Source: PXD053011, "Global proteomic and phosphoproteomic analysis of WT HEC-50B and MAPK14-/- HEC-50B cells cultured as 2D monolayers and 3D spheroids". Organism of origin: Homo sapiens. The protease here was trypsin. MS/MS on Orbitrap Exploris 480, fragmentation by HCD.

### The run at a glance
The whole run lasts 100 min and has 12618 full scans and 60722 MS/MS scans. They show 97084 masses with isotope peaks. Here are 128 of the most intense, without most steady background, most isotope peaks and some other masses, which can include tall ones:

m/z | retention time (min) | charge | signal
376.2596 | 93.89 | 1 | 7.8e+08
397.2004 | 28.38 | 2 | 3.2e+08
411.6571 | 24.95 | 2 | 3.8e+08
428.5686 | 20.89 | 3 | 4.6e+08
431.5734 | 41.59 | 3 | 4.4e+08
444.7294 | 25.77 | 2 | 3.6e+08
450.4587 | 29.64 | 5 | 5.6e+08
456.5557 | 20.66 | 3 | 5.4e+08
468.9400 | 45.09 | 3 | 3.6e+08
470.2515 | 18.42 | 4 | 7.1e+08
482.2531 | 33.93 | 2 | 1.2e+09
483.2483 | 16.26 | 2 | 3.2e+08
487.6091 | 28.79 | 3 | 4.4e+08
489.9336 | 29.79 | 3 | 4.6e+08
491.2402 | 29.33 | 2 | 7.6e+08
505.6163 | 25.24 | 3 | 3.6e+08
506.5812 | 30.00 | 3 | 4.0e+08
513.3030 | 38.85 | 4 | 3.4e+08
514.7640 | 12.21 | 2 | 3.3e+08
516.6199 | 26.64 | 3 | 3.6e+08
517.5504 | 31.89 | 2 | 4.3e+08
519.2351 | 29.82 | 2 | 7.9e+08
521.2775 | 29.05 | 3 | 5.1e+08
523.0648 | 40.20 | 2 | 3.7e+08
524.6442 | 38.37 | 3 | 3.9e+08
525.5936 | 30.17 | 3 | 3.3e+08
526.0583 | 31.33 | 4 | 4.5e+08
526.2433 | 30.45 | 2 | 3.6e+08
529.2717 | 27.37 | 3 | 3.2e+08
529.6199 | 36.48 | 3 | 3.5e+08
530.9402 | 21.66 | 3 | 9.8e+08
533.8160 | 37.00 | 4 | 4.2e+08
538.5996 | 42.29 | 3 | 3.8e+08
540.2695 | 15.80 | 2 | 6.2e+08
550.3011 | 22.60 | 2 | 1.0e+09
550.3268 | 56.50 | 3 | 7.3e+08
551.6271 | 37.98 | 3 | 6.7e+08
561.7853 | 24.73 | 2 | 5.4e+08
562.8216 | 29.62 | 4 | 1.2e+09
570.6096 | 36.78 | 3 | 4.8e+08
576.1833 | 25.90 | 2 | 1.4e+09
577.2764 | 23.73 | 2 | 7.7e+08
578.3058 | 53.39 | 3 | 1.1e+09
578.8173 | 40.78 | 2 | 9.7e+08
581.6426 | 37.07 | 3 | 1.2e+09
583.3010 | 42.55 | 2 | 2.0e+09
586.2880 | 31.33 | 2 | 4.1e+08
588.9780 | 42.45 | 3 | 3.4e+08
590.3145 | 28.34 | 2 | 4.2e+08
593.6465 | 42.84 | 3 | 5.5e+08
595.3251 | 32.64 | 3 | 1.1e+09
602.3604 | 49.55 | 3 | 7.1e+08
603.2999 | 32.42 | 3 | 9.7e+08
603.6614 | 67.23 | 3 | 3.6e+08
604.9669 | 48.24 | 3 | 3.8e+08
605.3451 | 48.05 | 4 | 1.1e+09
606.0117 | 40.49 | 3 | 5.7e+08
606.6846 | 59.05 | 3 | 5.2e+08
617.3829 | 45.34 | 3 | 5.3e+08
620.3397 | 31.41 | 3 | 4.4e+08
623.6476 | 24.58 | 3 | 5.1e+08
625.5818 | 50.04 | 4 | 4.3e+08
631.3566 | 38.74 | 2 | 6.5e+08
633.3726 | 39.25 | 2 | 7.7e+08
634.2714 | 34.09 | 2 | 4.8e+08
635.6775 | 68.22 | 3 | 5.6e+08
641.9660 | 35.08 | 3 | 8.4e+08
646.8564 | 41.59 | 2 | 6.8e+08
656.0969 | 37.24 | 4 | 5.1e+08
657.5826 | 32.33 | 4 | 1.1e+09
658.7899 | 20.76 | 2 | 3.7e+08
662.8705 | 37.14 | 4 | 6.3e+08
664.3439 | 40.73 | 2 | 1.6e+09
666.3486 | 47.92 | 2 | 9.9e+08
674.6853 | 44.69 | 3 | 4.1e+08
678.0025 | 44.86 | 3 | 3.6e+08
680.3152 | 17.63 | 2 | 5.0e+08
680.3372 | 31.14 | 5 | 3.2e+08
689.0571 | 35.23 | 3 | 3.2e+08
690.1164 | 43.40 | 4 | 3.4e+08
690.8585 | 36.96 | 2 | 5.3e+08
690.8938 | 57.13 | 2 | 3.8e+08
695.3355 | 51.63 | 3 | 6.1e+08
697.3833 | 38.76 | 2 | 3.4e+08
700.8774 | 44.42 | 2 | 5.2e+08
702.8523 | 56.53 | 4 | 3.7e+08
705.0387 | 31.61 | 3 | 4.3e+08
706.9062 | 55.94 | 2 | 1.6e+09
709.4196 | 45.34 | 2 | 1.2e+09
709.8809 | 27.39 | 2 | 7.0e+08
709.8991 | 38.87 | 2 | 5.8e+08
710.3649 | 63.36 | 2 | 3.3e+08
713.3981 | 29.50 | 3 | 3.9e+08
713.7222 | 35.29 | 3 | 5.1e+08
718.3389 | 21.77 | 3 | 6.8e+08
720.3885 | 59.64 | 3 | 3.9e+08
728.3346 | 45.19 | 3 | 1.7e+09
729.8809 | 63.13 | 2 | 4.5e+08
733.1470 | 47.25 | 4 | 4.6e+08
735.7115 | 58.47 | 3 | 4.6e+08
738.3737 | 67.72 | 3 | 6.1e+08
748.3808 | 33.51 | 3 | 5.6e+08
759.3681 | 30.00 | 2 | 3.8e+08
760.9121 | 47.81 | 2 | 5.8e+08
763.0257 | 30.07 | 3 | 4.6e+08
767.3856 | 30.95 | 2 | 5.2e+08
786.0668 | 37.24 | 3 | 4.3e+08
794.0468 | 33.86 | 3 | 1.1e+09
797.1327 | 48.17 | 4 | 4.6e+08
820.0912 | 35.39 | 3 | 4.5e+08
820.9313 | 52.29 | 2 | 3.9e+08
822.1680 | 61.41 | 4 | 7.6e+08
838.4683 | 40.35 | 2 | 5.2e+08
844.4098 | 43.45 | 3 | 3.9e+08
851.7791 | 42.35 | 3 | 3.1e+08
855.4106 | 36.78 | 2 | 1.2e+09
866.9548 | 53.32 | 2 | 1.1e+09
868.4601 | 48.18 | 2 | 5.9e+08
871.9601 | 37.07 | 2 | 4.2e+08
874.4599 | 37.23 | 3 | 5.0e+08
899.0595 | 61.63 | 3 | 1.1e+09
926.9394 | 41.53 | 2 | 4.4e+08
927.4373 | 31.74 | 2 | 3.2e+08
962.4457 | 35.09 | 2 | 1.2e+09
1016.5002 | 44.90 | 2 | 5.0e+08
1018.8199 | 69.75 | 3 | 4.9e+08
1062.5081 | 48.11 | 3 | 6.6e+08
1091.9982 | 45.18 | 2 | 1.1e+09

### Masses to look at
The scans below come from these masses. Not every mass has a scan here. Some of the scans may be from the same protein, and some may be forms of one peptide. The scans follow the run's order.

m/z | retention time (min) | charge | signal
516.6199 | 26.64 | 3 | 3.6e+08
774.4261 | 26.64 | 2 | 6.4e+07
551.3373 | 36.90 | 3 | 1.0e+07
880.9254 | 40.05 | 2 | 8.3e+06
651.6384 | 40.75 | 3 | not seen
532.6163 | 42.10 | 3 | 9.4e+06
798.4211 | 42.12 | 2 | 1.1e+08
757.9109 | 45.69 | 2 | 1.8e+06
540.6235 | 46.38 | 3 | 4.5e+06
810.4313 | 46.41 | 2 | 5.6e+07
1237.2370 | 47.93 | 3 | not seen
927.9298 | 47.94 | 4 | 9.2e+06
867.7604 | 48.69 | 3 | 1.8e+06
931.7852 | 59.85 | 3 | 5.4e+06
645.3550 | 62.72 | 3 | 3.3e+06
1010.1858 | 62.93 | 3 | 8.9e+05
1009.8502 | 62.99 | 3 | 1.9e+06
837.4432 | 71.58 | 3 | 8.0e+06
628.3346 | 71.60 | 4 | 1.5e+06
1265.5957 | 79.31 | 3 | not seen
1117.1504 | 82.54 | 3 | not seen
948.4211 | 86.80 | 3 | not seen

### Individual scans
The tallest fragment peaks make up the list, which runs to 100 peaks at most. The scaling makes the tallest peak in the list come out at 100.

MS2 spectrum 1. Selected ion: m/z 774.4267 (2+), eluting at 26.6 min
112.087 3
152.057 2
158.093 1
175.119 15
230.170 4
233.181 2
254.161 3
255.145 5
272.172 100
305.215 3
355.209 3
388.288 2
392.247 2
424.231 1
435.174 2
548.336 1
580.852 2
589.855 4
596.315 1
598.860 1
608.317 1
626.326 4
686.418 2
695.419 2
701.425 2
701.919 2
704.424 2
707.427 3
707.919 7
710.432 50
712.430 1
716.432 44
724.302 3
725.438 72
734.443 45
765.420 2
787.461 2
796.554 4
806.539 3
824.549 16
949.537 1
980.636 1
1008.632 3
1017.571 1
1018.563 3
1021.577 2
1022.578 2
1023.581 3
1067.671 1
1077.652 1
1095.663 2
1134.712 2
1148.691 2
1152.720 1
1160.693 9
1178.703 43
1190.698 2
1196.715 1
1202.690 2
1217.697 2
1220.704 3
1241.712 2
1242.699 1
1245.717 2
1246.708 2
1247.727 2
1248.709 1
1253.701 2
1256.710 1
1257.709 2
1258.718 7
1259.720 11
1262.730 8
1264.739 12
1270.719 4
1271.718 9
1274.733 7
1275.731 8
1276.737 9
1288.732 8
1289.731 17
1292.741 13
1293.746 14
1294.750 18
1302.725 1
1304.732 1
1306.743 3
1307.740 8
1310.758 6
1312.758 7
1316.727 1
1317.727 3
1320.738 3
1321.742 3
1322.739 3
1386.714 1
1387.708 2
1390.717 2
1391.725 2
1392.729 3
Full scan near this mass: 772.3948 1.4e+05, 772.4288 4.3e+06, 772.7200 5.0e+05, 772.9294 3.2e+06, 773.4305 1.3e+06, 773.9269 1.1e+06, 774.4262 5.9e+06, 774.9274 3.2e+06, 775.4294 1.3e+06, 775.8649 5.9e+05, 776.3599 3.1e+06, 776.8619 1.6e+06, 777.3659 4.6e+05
Assignment: (+304.21)-SK(+304.21)PSST(+79.97)PR
Confidence in the match: near certain
Runners-up: n/a
From: Nucleophosmin (NPM1, P06748)
Peak identities: immonium R-NH3 (112.087), y1-NH3+ (158.093), y1+ (175.119), y2-H2O+ (254.161), y2-NH3+ (255.145), y2+ (272.172), intact tag (305.215), y3-H3PO4+ (355.209), b1+ (392.247), y3-H2O+ (435.174), b5++ (548.336), b6-H3PO4++ (589.855), y6-H3PO4+ (626.326), internal-K(+304.21)PSS (704.424), y6+ (724.302), precursor-H3PO4++ (725.438), precursor-H2O++ (765.420), a2+ (796.554), b2-H2O+ (806.539), b2+ (824.549), a4+ (980.636), b4+ (1008.632), a5+ (1067.671), b5-H2O+ (1077.652), b5+ (1095.663), b6-H3PO4+ (1178.703)

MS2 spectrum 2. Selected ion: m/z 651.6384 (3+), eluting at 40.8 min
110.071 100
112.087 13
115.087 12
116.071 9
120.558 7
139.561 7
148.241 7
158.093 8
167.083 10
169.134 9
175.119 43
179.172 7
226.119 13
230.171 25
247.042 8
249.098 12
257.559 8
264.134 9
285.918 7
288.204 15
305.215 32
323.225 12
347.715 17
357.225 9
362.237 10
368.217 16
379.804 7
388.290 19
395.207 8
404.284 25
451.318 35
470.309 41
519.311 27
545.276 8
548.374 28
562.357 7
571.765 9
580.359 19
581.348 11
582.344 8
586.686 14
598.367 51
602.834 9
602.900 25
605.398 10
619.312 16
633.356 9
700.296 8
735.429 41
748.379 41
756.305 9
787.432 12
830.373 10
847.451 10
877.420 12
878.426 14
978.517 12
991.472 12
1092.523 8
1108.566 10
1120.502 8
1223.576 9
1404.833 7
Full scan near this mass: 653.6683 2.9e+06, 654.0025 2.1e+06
Assignment: (+304.21)-VDNDENEHQLS(+79.97)LR
Confidence in the match: near certain
Runners-up: n/a
From: Nucleophosmin (NPM1, P06748)
Peak identities: immonium H (110.071), immonium R-NH3 (112.087), y1-NH3+ (158.093), y1+ (175.119), y2+ (288.204), intact tag (305.215), y3-H3PO4+ (357.225), y6-H3PO4++ (368.217), b1+ (404.284), y4-H3PO4+ (470.309), b2+ (519.311), y5-H3PO4+ (598.367), b3+ (633.356), y6-H3PO4+ (735.429), b4+ (748.379), b5+ (877.420), y8-H3PO4+ (978.517), b6+ (991.472), b7+ (1120.502)

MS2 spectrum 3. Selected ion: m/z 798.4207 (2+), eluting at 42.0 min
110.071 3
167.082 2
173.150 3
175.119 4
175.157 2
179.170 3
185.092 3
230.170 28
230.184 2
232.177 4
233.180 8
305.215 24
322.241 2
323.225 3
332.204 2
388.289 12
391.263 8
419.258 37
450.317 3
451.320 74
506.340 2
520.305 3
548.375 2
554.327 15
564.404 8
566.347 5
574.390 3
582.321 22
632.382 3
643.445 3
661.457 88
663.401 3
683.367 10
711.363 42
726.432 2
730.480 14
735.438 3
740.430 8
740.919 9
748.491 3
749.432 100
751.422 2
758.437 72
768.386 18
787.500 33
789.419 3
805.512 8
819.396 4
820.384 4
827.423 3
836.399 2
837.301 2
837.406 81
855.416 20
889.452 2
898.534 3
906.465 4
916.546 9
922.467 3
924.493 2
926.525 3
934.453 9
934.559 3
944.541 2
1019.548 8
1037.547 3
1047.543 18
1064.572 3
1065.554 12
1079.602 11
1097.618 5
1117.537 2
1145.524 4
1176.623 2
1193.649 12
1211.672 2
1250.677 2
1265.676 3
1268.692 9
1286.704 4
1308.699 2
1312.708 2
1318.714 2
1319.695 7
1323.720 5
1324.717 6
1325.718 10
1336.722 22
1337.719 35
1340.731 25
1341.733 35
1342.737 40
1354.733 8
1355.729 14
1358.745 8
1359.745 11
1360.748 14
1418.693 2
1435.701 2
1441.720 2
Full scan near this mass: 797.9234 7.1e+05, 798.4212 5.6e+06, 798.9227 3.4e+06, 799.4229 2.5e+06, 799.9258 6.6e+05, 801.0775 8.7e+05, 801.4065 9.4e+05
Assignment: (+304.21)-NYEGS(+79.97)PIK(+304.21)
Confidence in the match: near certain
Runners-up: n/a
From: Nucleophosmin (NPM1, P06748)
Peak identities: intact tag (305.215), a1+ (391.263), b1+ (419.258), y1+ (451.320), a2+ (554.327), y2+ (564.404), b2+ (582.321), y3-H2O+ (643.445), y3+ (661.457), a3+ (683.367), b3+ (711.363), y4-H3PO4+ (730.480), precursor-H3PO4++ (749.432), b4+ (768.386), y5-H3PO4+ (787.500), precursor-H2O++ (789.419), b5-H3PO4+ (837.406), y6-H3PO4+ (916.546), b6-H3PO4+ (934.453), b7-H3PO4+ (1047.543), y7-H3PO4+ (1079.602), b7+ (1145.524)

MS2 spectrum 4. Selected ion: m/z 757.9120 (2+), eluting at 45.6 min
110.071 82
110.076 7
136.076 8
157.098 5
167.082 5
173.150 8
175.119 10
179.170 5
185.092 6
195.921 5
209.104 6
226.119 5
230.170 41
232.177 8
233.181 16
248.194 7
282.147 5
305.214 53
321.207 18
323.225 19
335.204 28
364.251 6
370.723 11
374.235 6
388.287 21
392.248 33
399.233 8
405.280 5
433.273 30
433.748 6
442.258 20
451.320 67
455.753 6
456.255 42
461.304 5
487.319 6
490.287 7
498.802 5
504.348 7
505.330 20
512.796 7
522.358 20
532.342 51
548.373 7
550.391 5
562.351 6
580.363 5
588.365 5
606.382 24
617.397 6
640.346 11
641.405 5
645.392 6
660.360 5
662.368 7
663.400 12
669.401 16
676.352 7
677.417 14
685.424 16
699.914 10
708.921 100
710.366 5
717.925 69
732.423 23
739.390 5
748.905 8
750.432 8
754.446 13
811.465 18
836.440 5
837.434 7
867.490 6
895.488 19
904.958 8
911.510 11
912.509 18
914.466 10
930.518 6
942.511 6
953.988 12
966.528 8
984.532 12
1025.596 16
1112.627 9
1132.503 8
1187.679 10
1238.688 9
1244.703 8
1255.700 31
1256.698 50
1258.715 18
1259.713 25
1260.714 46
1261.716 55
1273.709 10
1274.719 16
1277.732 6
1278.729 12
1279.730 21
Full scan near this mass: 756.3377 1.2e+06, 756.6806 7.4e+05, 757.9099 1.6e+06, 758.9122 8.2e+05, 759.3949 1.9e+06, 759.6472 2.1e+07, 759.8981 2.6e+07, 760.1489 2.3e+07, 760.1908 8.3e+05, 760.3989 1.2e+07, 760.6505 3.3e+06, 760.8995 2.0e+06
Assignment: (+304.21)-SLTGS(+79.97)YAK(+304.21)
Confidence in the match: near certain
Runners-up: n/a
From: Centriolar coiled-coil protein of 110 kDa (CCP110, O43303)
Peak identities: immonium Y (136.076), intact tag (305.214), a1+ (364.251), b1+ (392.248), y1+ (451.320), b2-H2O+ (487.319), y2-H2O+ (504.348), b2+ (505.330), y2+ (522.358), b3-H2O+ (588.365), b3+ (606.382), b4-H2O+ (645.392), b4+ (663.400), y3+ (685.424), precursor-H3PO4++ (708.921), b5-H3PO4+ (732.423), precursor-H2O++ (748.905), y4-H3PO4+ (754.446), y5-H3PO4+ (811.465), b6-H3PO4+ (895.488), y6-H3PO4+ (912.509), b7-H3PO4+ (966.528), y7-H3PO4+ (1025.596)

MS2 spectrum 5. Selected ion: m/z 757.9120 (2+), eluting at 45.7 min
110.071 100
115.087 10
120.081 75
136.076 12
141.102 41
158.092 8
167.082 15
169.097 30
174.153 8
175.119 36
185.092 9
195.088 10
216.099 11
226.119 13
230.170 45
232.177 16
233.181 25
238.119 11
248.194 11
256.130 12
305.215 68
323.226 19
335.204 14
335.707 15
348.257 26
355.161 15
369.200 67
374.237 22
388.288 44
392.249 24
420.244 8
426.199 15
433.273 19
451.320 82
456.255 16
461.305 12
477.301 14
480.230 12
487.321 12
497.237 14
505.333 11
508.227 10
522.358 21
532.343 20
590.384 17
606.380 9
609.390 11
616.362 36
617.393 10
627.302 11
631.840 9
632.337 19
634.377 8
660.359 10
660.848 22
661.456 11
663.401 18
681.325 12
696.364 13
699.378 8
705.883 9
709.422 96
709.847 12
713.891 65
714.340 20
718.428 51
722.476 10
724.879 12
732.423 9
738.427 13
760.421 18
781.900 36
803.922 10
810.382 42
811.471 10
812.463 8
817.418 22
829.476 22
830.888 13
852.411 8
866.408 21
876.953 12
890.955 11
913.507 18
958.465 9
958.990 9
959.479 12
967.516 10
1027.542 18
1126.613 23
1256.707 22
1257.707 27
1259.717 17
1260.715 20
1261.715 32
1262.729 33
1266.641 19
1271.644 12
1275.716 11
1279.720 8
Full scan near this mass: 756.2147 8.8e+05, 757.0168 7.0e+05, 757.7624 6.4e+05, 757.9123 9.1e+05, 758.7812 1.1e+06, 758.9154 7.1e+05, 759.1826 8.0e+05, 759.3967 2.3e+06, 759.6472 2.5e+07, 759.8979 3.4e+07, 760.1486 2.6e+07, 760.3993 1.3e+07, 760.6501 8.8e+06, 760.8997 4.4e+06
Same precursor as scan 4 and at about the same time. Shared peaks include that scan's b1+, b2+, b3+, b4+, y1+ and y2+.
Assignment: (+304.21)-SLTGS(+79.97)YAK(+304.21)
Confidence in the match: likely
Runners-up: (+304.21)-SLTGSY(+79.97)AK(+304.21), long shot
The peaks do not settle the modification site.
From: Centriolar coiled-coil protein of 110 kDa (CCP110, O43303)
Peak identities (top candidate): immonium Y (136.076), intact tag (305.215), b1+ (392.249), y1+ (451.320), b2-H2O+ (487.321), y6-NH3++ (497.237), b2+ (505.333), y2+ (522.358), b3+ (606.380), b4+ (663.401), b5-H3PO4+ (732.423), y5-H3PO4+ (811.471), y4+ (852.411)

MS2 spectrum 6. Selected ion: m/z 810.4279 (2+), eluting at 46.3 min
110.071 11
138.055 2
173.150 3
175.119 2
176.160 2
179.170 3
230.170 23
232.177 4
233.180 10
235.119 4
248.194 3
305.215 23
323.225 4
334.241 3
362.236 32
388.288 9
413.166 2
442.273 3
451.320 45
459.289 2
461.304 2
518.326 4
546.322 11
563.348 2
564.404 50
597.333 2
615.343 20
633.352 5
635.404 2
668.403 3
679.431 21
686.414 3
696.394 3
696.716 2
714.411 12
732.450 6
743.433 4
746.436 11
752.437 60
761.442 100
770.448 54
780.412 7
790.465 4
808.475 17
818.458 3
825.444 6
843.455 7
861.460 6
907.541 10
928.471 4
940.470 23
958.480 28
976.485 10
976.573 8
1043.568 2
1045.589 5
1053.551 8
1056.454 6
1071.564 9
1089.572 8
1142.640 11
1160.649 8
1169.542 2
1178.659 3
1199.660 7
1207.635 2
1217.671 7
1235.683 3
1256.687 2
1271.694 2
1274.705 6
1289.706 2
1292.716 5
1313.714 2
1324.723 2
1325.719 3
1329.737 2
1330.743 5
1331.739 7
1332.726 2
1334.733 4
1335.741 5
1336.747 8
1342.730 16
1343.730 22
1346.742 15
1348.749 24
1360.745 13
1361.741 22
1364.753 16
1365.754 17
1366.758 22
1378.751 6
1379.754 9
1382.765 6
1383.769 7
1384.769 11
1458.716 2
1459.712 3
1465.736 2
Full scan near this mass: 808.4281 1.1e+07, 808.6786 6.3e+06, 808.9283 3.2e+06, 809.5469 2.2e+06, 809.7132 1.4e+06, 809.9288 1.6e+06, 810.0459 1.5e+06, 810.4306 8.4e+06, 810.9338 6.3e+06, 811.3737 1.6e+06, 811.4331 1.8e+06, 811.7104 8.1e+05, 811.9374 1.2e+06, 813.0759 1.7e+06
Assignment: (+304.21)-GPSS(+79.97)VEDIK(+304.21)
Confidence in the match: near certain
Runners-up: n/a
From: Nucleophosmin (NPM1, P06748)
Peak identities: intact tag (305.215), a1+ (334.241), b1+ (362.236), y1+ (451.320), b2+ (459.289), a3+ (518.326), b3+ (546.322), y2+ (564.404), b4-H3PO4+ (615.343), y3+ (679.431), b5-H3PO4+ (714.411), precursor-H3PO4++ (761.442), y4-H2O+ (790.465), y4+ (808.475), b6-H3PO4+ (843.455), y5+ (907.541), b7-H3PO4+ (958.480), b7+ (1056.454), b8-H3PO4+ (1071.564), y8-H3PO4+ (1160.649), b8+ (1169.542)

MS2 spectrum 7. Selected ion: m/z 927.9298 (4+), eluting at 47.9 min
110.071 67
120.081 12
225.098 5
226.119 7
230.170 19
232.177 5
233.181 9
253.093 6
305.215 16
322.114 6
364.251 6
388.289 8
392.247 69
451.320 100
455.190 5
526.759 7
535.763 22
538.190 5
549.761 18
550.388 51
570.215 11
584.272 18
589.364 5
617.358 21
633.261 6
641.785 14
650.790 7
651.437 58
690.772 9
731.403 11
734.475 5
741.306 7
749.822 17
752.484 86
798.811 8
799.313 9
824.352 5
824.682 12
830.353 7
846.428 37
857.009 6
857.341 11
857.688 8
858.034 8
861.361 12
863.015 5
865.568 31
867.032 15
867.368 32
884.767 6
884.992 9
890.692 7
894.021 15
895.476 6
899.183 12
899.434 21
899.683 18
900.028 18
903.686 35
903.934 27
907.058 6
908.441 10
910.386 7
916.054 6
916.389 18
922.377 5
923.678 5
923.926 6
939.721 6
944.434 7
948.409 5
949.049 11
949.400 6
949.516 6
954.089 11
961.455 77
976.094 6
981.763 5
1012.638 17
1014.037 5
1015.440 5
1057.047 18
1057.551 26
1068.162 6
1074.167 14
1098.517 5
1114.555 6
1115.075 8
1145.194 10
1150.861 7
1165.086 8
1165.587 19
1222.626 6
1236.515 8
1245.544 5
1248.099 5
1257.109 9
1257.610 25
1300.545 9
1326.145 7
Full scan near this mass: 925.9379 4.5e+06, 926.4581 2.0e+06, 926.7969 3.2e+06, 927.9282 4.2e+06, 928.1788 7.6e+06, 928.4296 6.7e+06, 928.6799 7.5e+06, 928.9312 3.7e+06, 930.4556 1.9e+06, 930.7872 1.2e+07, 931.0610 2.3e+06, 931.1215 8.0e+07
Assignment: (+304.21)-SPQNDDHS(+79.97)DTDSEENRDNQQFLTTVK(+304.21)
Confidence in the match: near certain
Runners-up: n/a
From: Poly(ADP-ribose) glycohydrolase (PARG, Q86W56)
Peak identities: immonium H (110.071), immonium F (120.081), internal-DH-CO (225.098), internal-PQ (226.119), internal-DH (253.093), intact tag (305.215), a1+ (364.251), b1+ (392.247), y1+ (451.320), internal-PQND (455.190), b7++ (549.761), y2+ (550.388), internal-PQNDD (570.215), b8-H3PO4++ (584.272), a3+ (589.364), b3+ (617.358), b8++ (633.261), b9-H3PO4++ (641.785), y3+ (651.437), b9++ (690.772), b4+ (731.403), y4-H2O+ (734.475), b11-H3PO4++ (749.822), y4+ (752.484), b11++ (798.811), b11++ isotope (799.313), b5+ (846.428), b19+++ (857.009), b19+++ isotope (857.341), y5+ (865.568), b14-H3PO4++ (922.377), precursor-NH3++++ (923.678), precursor-NH3++++ isotope (923.926), b6-NH3+ (944.434), b6+ (961.455), y6+ (1012.638), y15++ (1057.047), y15++ isotope (1057.551), b7+ (1098.517), y16++ (1114.555), y17++ (1165.086), y17++ isotope (1165.587), y19-H3PO4++ (1257.109), y19-H3PO4++ isotope (1257.610)

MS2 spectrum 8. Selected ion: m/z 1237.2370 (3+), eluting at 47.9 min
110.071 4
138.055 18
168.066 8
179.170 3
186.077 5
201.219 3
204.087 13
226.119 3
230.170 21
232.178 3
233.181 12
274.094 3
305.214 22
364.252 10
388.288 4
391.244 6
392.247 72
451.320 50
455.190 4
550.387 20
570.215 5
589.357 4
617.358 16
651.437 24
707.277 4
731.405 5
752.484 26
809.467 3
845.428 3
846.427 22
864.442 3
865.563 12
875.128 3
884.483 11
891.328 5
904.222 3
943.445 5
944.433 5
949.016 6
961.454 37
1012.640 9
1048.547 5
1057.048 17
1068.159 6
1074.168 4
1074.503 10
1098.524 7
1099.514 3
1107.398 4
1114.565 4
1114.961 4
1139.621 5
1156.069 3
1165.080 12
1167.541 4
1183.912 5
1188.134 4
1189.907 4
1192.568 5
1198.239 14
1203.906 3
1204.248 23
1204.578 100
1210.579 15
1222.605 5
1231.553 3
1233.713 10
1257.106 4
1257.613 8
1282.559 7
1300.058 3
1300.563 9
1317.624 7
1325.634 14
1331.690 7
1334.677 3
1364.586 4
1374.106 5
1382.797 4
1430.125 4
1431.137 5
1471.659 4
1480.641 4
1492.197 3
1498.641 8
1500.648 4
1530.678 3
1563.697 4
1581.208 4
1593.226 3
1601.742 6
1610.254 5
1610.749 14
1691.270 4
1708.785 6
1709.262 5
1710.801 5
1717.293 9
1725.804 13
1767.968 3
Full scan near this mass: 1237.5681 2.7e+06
Assignment: (+304.21)-SPQNDDHS(+79.97)DTDSEENRDNQQFLTTVK(+304.21) with an M+1 precursor
Confidence in the match: very likely
Runners-up: (+304.21)-SPQNDDHSDT(+79.97)DSEENRDNQQFLTTVK(+304.21) with an M+1 precursor, long shot
The peaks do not settle the modification site.
From: Poly(ADP-ribose) glycohydrolase (PARG, Q86W56)
Peak identities (top candidate): immonium H (110.071), internal-PQ (226.119), intact tag (305.214), a1+ (364.252), b1+ (392.247), y1+ (451.320), internal-PQND (455.190), y2+ (550.387), internal-PQNDD (570.215), a3+ (589.357), b3+ (617.358), y3+ (651.437), internal-PQNDDH (707.277), b4+ (731.405), y4+ (752.484), b5+ (846.427), y5+ (865.563), y12++ (884.483), b6-H2O+ (943.445), b6-NH3+ (944.433), y13++ (949.016), b6+ (961.454), y6+ (1012.640), y15++ (1057.048), b7+ (1098.524), y16++ (1114.565), b17-H3PO4++ (1114.961), y17-H2O++ (1156.069), y17++ (1165.080), b8-H3PO4+ (1167.541), precursor-H3PO4+++ (1204.248), precursor-H3PO4+++ isotope (1204.578), y18++ (1222.605), y19-H3PO4++ (1257.106), y19-H3PO4++ isotope (1257.613), b9-H3PO4+ (1282.559), b20-H3PO4++ (1300.058), b20-H3PO4++ isotope (1300.563), y20-H3PO4++ (1325.634), y9+ (1382.797), b22-H3PO4++ (1430.125), b23-H3PO4++ (1480.641), b11-H3PO4+ (1498.641), y25-H3PO4++ (1610.254), y25-H3PO4++ isotope (1610.749), y12+ (1767.968)

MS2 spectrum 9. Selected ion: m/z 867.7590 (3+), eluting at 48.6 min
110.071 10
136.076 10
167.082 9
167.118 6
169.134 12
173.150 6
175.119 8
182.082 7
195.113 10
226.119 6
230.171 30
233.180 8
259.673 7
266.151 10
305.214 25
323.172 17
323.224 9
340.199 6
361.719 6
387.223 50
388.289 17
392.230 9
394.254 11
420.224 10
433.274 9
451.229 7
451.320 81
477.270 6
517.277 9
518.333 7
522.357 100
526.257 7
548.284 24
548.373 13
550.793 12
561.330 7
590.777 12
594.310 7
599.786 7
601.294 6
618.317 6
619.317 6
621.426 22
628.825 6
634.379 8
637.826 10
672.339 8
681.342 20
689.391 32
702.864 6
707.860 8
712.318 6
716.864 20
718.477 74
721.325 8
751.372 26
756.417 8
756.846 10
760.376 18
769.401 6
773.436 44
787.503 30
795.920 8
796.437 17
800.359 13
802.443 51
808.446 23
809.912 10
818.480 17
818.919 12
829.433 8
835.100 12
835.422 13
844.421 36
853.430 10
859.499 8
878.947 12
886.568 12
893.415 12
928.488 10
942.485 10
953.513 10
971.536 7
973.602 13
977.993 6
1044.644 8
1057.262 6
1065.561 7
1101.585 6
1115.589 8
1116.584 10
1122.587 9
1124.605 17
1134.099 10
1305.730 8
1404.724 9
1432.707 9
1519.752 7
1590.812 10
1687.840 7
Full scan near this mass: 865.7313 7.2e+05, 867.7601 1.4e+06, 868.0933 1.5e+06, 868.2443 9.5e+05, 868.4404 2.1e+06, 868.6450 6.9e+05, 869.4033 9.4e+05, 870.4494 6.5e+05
Assignment: (+304.21)-GRWS(+79.97)PTESSSASVS(+79.97)PVAK(+304.21)
Confidence in the match: near certain
Runners-up: n/a
From: Transcription factor HIVEP3 (HIVEP3, Q5T1R4)
Peak identities: b2++ (259.673), intact tag (305.214), b4-H3PO4++ (387.223), y5-H3PO4++ (394.254), y1+ (451.320), b2+ (518.333), y2+ (522.357), b6-H2O++ (526.257), b7-H3PO4++ (550.793), b7-H2O++ (590.777), b8-H3PO4++ (594.310), b7++ (599.786), y3+ (621.426), b9-H3PO4++ (637.826), b10-H3PO4++ (681.342), b11-H3PO4++ (716.864), y4+ (718.477), b10-H2O++ (721.325), b11-H2O++ (756.846), b12-H3PO4++ (760.376), b4-H3PO4+ (773.436), y5-H3PO4+ (787.503), b12-H2O++ (800.359), b13-H3PO4++ (809.912), precursor-H3PO4+++ (835.100), y6-H3PO4+ (886.568), b14-H3PO4++ (893.415), b6-H3PO4+ (971.536), y7-H3PO4+ (973.602), y8-H3PO4+ (1044.644), y8-H2O+ (1124.605), y11-H3PO4+ (1305.730), b11-H3PO4+ (1432.707), b12-H3PO4+ (1519.752)

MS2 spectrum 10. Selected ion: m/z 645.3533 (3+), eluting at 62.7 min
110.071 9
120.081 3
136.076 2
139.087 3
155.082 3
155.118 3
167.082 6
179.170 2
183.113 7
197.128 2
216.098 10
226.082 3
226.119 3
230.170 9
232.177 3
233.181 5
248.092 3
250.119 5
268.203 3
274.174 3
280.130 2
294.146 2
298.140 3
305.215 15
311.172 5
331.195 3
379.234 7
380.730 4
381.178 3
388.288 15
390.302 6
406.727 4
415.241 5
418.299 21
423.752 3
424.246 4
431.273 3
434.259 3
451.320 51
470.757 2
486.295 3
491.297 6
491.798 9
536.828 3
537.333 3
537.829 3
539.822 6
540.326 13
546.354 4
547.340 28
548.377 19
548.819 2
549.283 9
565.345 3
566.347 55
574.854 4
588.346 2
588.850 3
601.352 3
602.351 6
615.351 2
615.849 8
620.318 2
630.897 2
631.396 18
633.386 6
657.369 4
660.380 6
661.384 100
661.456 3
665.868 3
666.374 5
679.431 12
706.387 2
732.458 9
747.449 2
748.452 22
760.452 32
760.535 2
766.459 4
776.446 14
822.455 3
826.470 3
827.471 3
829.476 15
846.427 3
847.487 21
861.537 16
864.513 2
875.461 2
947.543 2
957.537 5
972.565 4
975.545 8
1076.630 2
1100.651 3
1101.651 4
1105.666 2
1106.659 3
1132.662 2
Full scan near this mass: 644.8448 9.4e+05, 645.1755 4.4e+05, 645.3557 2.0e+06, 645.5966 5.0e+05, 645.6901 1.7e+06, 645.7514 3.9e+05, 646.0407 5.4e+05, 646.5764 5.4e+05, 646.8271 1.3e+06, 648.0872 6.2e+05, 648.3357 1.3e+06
Assignment: (+304.21)-LENVSQLS(+79.97)LDK(+304.21)
Confidence in the match: near certain
Runners-up: n/a
From: Poly(ADP-ribose) glycohydrolase (PARG, Q86W56)
Peak identities: internal-SQ (216.098), intact tag (305.215), a1+ (390.302), b1+ (418.299), y5-H3PO4++ (431.273), y1+ (451.320), b2+ (547.340), y2+ (566.347), y8-H3PO4++ (588.346), y8-H3PO4++ isotope (588.850), a3+ (633.386), b3+ (661.384), y3+ (679.431), a4+ (732.458), y4-H3PO4+ (748.452), b4+ (760.452), b5-H2O+ (829.476), y4+ (846.427), b5+ (847.487), y5-H3PO4+ (861.537), a6+ (947.543), b6-H2O+ (957.537), b6+ (975.545), y7-H3PO4+ (1076.630)

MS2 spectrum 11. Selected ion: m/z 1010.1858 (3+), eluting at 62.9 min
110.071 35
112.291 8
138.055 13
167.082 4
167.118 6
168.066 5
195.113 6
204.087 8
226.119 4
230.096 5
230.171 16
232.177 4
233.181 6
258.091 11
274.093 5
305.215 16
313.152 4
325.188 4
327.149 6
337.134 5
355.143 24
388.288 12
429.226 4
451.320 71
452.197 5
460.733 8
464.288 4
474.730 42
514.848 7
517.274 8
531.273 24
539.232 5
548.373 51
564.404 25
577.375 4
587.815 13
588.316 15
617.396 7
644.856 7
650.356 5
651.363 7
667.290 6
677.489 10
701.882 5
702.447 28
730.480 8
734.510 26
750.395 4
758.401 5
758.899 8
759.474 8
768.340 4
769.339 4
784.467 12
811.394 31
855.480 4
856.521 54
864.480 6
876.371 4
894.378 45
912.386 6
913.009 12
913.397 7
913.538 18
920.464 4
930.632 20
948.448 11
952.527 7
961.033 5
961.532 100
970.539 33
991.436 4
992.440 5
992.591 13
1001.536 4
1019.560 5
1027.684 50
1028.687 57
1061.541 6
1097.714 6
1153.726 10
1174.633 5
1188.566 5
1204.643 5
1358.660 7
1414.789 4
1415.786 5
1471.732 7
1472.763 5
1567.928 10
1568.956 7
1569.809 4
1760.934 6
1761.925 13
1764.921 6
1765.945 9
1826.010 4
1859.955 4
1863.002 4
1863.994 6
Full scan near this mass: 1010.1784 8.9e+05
Assignment: (+304.21)-TSSAC(+57.02)HILINNPINAC(+57.02)ELS(+79.97)PK(+304.21) with an M+1 precursor
Confidence in the match: near certain
Runners-up: n/a
From: Centriolar coiled-coil protein of 110 kDa (CCP110, O43303)
Peak identities: immonium H (110.071), intact tag (305.215), internal-NPI (325.188), y1+ (451.320), b6++ (474.730), b7++ (531.273), y2+ (548.373), b8++ (587.815), b8++ isotope (588.316), y3-H3PO4+ (617.396), b4+ (651.363), y4-H3PO4+ (730.480), b11++ (758.401), b11++ isotope (758.899), b5+ (811.394), a6+ (920.464), b6+ (948.448), y6-H3PO4+ (1019.560), b7+ (1061.541), y7+ (1188.566), y8-H3PO4+ (1204.643)

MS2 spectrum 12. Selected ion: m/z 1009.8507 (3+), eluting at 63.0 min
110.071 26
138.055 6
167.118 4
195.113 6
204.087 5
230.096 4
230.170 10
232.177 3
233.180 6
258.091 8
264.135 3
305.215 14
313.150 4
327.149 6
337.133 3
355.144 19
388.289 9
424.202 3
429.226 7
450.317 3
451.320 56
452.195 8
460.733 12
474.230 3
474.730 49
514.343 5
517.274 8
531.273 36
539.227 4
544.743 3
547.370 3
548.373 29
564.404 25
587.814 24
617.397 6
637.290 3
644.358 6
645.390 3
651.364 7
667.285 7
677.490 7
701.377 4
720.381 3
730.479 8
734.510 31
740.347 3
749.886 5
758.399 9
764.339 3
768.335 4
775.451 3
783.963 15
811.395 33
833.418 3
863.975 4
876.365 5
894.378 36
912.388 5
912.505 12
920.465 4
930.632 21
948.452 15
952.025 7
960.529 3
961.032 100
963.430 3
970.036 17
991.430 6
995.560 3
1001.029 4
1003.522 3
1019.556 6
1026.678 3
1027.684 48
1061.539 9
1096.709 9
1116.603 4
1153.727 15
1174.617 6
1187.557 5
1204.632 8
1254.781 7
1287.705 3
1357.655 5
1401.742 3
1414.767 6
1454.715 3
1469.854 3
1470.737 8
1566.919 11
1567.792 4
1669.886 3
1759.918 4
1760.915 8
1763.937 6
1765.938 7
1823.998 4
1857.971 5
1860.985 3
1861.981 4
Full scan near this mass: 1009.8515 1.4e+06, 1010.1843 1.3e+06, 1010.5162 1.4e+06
Assignment: (+304.21)-TSSAC(+57.02)HILINNPINAC(+57.02)ELS(+79.97)PK(+304.21)
Confidence in the match: near certain
Runners-up: n/a
From: Centriolar coiled-coil protein of 110 kDa (CCP110, O43303)
Peak identities: immonium H (110.071), intact tag (305.215), y1+ (451.320), b6++ (474.730), b7++ (531.273), y2+ (548.373), b8++ (587.814), y3-H3PO4+ (617.397), b9++ (644.358), b4+ (651.364), b10++ (701.377), y4-H3PO4+ (730.479), b11-NH3++ (749.886), b11++ (758.399), b5+ (811.395), a6+ (920.465), b6+ (948.452), y6-H3PO4+ (1019.556), b7+ (1061.539), b8+ (1174.617), y8-H3PO4+ (1204.632), b9+ (1287.705), b10+ (1401.742), y10-H3PO4+ (1414.767)

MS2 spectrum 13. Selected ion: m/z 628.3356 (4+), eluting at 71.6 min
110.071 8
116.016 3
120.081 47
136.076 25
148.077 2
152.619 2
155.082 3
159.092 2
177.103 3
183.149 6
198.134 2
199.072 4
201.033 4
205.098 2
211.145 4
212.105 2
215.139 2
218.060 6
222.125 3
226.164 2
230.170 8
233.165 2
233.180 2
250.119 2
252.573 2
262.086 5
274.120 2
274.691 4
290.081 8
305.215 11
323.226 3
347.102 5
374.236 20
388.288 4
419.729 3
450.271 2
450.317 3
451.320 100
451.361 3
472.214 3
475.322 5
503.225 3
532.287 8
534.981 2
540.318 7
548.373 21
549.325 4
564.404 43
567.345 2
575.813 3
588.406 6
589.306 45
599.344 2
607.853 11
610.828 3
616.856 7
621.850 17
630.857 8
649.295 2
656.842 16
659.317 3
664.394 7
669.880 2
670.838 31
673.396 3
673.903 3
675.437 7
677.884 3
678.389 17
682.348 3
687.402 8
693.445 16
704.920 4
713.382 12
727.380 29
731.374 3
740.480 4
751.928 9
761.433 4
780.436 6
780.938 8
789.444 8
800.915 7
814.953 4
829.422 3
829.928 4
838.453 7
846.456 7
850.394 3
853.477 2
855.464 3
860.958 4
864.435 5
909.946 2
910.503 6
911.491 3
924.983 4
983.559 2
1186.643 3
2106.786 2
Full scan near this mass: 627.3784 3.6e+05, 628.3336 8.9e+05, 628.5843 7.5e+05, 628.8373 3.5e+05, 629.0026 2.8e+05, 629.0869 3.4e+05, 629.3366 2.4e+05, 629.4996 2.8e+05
Assignment: (+304.21)-S(+79.97)PLRPQNYLFGC(+57.02)ELK(+304.21)
Confidence in the match: near certain
Runners-up: n/a
From: Nucleophosmin (NPM1, P06748)
Peak identities: immonium F (120.081), immonium Y (136.076), internal-FG-CO (177.103), internal-PL-CO (183.149), internal-FG (205.098), internal-PL (211.145), internal-GC(+57.02) (218.060), y1++ (226.164), internal-C(+57.02)E-CO (262.086), internal-C(+57.02)E (290.081), intact tag (305.215), internal-GC(+57.02)E (347.102), b4++ (419.729), y1+ (451.320), b1+ (472.214), internal-PQNY (503.225), b6++ (532.287), b7-H3PO4++ (540.318), y2+ (564.404), b7++ (589.306), b8-H3PO4++ (621.850), b8++ (670.838), y3-H2O+ (675.437), b9-H3PO4++ (678.389), b3+ (682.348), y3+ (693.445), b9++ (727.380), b4-H3PO4+ (740.480), b10-H3PO4++ (751.928), b11-H3PO4++ (780.436), b11-H3PO4++ isotope (780.938), b10++ (800.915), b11++ (829.422), b11++ isotope (829.928), b4+ (838.453), y4+ (853.477), y5+ (910.503)

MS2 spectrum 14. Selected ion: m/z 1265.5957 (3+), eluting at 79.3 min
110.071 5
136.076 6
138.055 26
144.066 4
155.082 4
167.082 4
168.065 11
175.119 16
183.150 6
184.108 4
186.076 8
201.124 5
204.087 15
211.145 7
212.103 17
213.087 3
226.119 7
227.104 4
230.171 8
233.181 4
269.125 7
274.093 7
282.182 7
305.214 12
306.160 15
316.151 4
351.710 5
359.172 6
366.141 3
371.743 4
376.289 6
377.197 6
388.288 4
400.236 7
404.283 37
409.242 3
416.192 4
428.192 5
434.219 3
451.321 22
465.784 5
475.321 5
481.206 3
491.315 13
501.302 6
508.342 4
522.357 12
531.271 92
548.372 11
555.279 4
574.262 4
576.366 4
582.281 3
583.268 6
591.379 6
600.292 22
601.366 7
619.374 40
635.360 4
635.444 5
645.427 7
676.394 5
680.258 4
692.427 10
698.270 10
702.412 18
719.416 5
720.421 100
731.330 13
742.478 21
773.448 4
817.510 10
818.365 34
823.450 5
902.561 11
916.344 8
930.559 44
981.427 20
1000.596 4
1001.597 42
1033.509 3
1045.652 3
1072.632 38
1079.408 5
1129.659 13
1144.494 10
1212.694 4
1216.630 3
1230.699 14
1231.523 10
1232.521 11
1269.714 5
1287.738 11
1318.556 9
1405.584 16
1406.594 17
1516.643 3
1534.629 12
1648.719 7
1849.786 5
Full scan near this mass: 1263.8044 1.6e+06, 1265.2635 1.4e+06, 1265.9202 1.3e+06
Assignment: (+304.21)-VSQTPIAAGTGPNFSLSDLESSSYYSMS(+79.97)PGAMR with an M+2 precursor
Confidence in the match: near certain
Runners-up: n/a
From: Nuclear factor 1 A-type (NFIA, Q12857)
Peak identities: immonium Y (136.076), internal-GP (155.082), y1+ (175.119), internal-PI-CO (183.150), internal-PN-CO (184.108), internal-SL (201.124), internal-PI (211.145), internal-PN (212.103), internal-PGA (226.119), internal-GPN (269.125), internal-PIA (282.182), intact tag (305.214), y2+ (306.160), internal-LSD (316.151), internal-PNF (359.172), a1+ (376.289), y3+ (377.197), b1+ (404.283), internal-GPNF (416.192), y4+ (434.219), b2+ (491.315), y5+ (531.271), a3+ (591.379), y6-H3PO4+ (600.292), b3-H2O+ (601.366), b3+ (619.374), y6-H2O+ (680.258), a4+ (692.427), y6+ (698.270), b4-H2O+ (702.412), b4+ (720.421), y7-H3PO4+ (731.330), y8-H3PO4+ (818.365), a6+ (902.561), y8+ (916.344), b6+ (930.559), y9-H3PO4+ (981.427), b7+ (1001.597), b8+ (1072.632), y9+ (1079.408), b9+ (1129.659), y10-H3PO4+ (1144.494), b10-H2O+ (1212.694), b10+ (1230.699), y11-H3PO4+ (1231.523), y11-H3PO4+ isotope (1232.521), b11-H2O+ (1269.714), y12-H3PO4+ (1318.556), y13-H3PO4+ (1405.584), y13-H3PO4+ isotope (1406.594), y14-H3PO4+ (1534.629), y17-H3PO4+ (1849.786)

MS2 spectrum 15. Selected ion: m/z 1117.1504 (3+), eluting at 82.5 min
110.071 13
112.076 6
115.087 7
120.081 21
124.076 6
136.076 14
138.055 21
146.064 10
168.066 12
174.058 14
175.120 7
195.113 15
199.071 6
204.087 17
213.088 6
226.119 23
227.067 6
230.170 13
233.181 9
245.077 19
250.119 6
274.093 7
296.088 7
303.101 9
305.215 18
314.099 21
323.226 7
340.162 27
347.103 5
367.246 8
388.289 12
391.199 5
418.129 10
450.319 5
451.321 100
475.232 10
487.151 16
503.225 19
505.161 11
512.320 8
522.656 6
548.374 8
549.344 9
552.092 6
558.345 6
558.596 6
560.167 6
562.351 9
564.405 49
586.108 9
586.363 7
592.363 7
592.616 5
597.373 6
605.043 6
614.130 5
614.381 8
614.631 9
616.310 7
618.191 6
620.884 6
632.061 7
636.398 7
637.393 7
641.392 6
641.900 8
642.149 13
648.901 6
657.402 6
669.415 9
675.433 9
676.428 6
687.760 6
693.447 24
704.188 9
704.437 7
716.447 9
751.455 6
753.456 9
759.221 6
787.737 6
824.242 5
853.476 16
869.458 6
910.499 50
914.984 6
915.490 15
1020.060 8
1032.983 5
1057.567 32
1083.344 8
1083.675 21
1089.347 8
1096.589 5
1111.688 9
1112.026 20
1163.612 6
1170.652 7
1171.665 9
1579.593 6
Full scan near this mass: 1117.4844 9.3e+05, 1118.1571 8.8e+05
Assignment: (+42.01)-MEDSMDMDM(+15.99)S(+79.97)PLRPQNYLFGC(+57.02)ELK(+304.21)
Confidence in the match: toss-up
Runners-up: (+42.01)-MEDSMDM(+15.99)DMS(+79.97)PLRPQNYLFGC(+57.02)ELK(+304.21), toss-up; (+42.01)-MEDSM(+15.99)DMDMS(+79.97)PLRPQNYLFGC(+57.02)ELK(+304.21), long shot
The peaks do not settle the modification site.
From: Nucleophosmin (NPM1, P06748)
Peak identities (top candidate): immonium F (120.081), immonium Y (136.076), a1+ (146.064), b1+ (174.058), b2+ (303.101), intact tag (305.215), internal-PQN (340.162), internal-GC(+57.02)E (347.103), internal-PLR (367.246), internal-NYL (391.199), b3+ (418.129), y1+ (451.321), b4-H2O+ (487.151), internal-PQNY (503.225), b4+ (505.161), y2+ (564.405), internal-PQNYL (616.310), b5-H2O+ (618.191), y3-H2O+ (675.433), y3+ (693.447), y4+ (853.476), y5+ (910.499), y12++ (914.984), y14++ (1020.060), y6+ (1057.567), y7+ (1170.652), y7+ isotope (1171.665), b13-H3PO4+ (1579.593)

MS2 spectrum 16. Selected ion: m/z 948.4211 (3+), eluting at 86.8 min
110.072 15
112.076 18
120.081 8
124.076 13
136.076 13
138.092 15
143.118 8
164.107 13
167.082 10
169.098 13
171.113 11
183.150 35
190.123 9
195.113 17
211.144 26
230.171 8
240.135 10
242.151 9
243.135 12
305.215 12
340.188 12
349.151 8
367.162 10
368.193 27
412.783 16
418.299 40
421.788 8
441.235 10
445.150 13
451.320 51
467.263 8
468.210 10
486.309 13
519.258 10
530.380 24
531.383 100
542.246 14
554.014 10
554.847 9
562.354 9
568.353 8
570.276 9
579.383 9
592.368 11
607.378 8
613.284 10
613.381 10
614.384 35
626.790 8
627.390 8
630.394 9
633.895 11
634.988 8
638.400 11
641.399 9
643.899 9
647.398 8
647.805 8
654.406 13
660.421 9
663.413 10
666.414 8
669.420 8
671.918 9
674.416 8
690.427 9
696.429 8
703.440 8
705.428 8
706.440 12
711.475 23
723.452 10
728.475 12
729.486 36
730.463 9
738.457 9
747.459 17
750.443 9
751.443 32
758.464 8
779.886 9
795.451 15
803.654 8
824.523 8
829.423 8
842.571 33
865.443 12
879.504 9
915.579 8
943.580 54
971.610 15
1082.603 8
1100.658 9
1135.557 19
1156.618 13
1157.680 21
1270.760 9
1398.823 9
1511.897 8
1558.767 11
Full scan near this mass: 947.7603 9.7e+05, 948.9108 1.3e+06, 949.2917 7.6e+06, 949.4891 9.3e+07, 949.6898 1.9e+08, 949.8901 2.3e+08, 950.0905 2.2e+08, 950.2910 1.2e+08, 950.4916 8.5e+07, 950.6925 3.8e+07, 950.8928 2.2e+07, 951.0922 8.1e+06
Assignment: none found

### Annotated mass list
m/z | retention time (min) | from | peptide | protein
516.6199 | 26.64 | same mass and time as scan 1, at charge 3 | (+304.21)-SK(+304.21)PSST(+79.97)PR | NPM1
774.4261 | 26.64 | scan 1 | (+304.21)-SK(+304.21)PSST(+79.97)PR | NPM1
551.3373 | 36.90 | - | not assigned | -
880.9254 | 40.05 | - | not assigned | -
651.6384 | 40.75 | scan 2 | (+304.21)-VDNDENEHQLS(+79.97)LR | NPM1
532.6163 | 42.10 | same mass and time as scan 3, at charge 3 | (+304.21)-NYEGS(+79.97)PIK(+304.21) | NPM1
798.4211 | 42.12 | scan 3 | (+304.21)-NYEGS(+79.97)PIK(+304.21) | NPM1
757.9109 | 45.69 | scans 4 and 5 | (+304.21)-SLTGS(+79.97)YAK(+304.21) | CCP110
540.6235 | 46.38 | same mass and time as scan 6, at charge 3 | (+304.21)-GPSS(+79.97)VEDIK(+304.21) | NPM1
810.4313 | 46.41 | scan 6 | (+304.21)-GPSS(+79.97)VEDIK(+304.21) | NPM1
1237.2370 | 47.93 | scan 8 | (+304.21)-SPQNDDHS(+79.97)DTDSEENRDNQQFLTTVK(+304.21) with an M+1 precursor (site uncertain) | PARG
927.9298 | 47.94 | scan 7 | (+304.21)-SPQNDDHS(+79.97)DTDSEENRDNQQFLTTVK(+304.21) | PARG
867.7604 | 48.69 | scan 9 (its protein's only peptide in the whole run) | (+304.21)-GRWS(+79.97)PTESSSASVS(+79.97)PVAK(+304.21) | HIVEP3 (rests on one peptide)
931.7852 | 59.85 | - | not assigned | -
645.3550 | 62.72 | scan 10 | (+304.21)-LENVSQLS(+79.97)LDK(+304.21) | PARG
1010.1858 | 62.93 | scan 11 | (+304.21)-TSSAC(+57.02)HILINNPINAC(+57.02)ELS(+79.97)PK(+304.21) with an M+1 precursor | CCP110
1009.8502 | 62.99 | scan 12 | (+304.21)-TSSAC(+57.02)HILINNPINAC(+57.02)ELS(+79.97)PK(+304.21) | CCP110
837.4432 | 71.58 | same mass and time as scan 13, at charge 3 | (+304.21)-S(+79.97)PLRPQNYLFGC(+57.02)ELK(+304.21) | NPM1
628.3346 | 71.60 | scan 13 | (+304.21)-S(+79.97)PLRPQNYLFGC(+57.02)ELK(+304.21) | NPM1
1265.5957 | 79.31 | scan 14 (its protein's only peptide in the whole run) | (+304.21)-VSQTPIAAGTGPNFSLSDLESSSYYSMS(+79.97)PGAMR with an M+2 precursor | NFIA (rests on one peptide)
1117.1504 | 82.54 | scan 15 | (+42.01)-MEDSMDMDM(+15.99)S(+79.97)PLRPQNYLFGC(+57.02)ELK(+304.21) (site uncertain) | NPM1
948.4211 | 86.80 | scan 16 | not assigned | -

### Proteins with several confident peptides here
- Scans 1, 2, 3, 6, 13 and 15: 6 peptides of Nucleophosmin (NPM1, P06748). These scans cover residues 1-24, 33-45, 66-73, 214-221 and 240-248 of its 294 residues.
- Scans 4, 5, 11 and 12: 2 peptides of Centriolar coiled-coil protein of 110 kDa (CCP110, O43303). These scans cover residues 356-363 and 382-402 of its 1012 residues.
- Scans 7, 8 and 10: 2 peptides of Poly(ADP-ribose) glycohydrolase (PARG, Q86W56). These scans cover residues 126-136 and 190-215 of its 976 residues.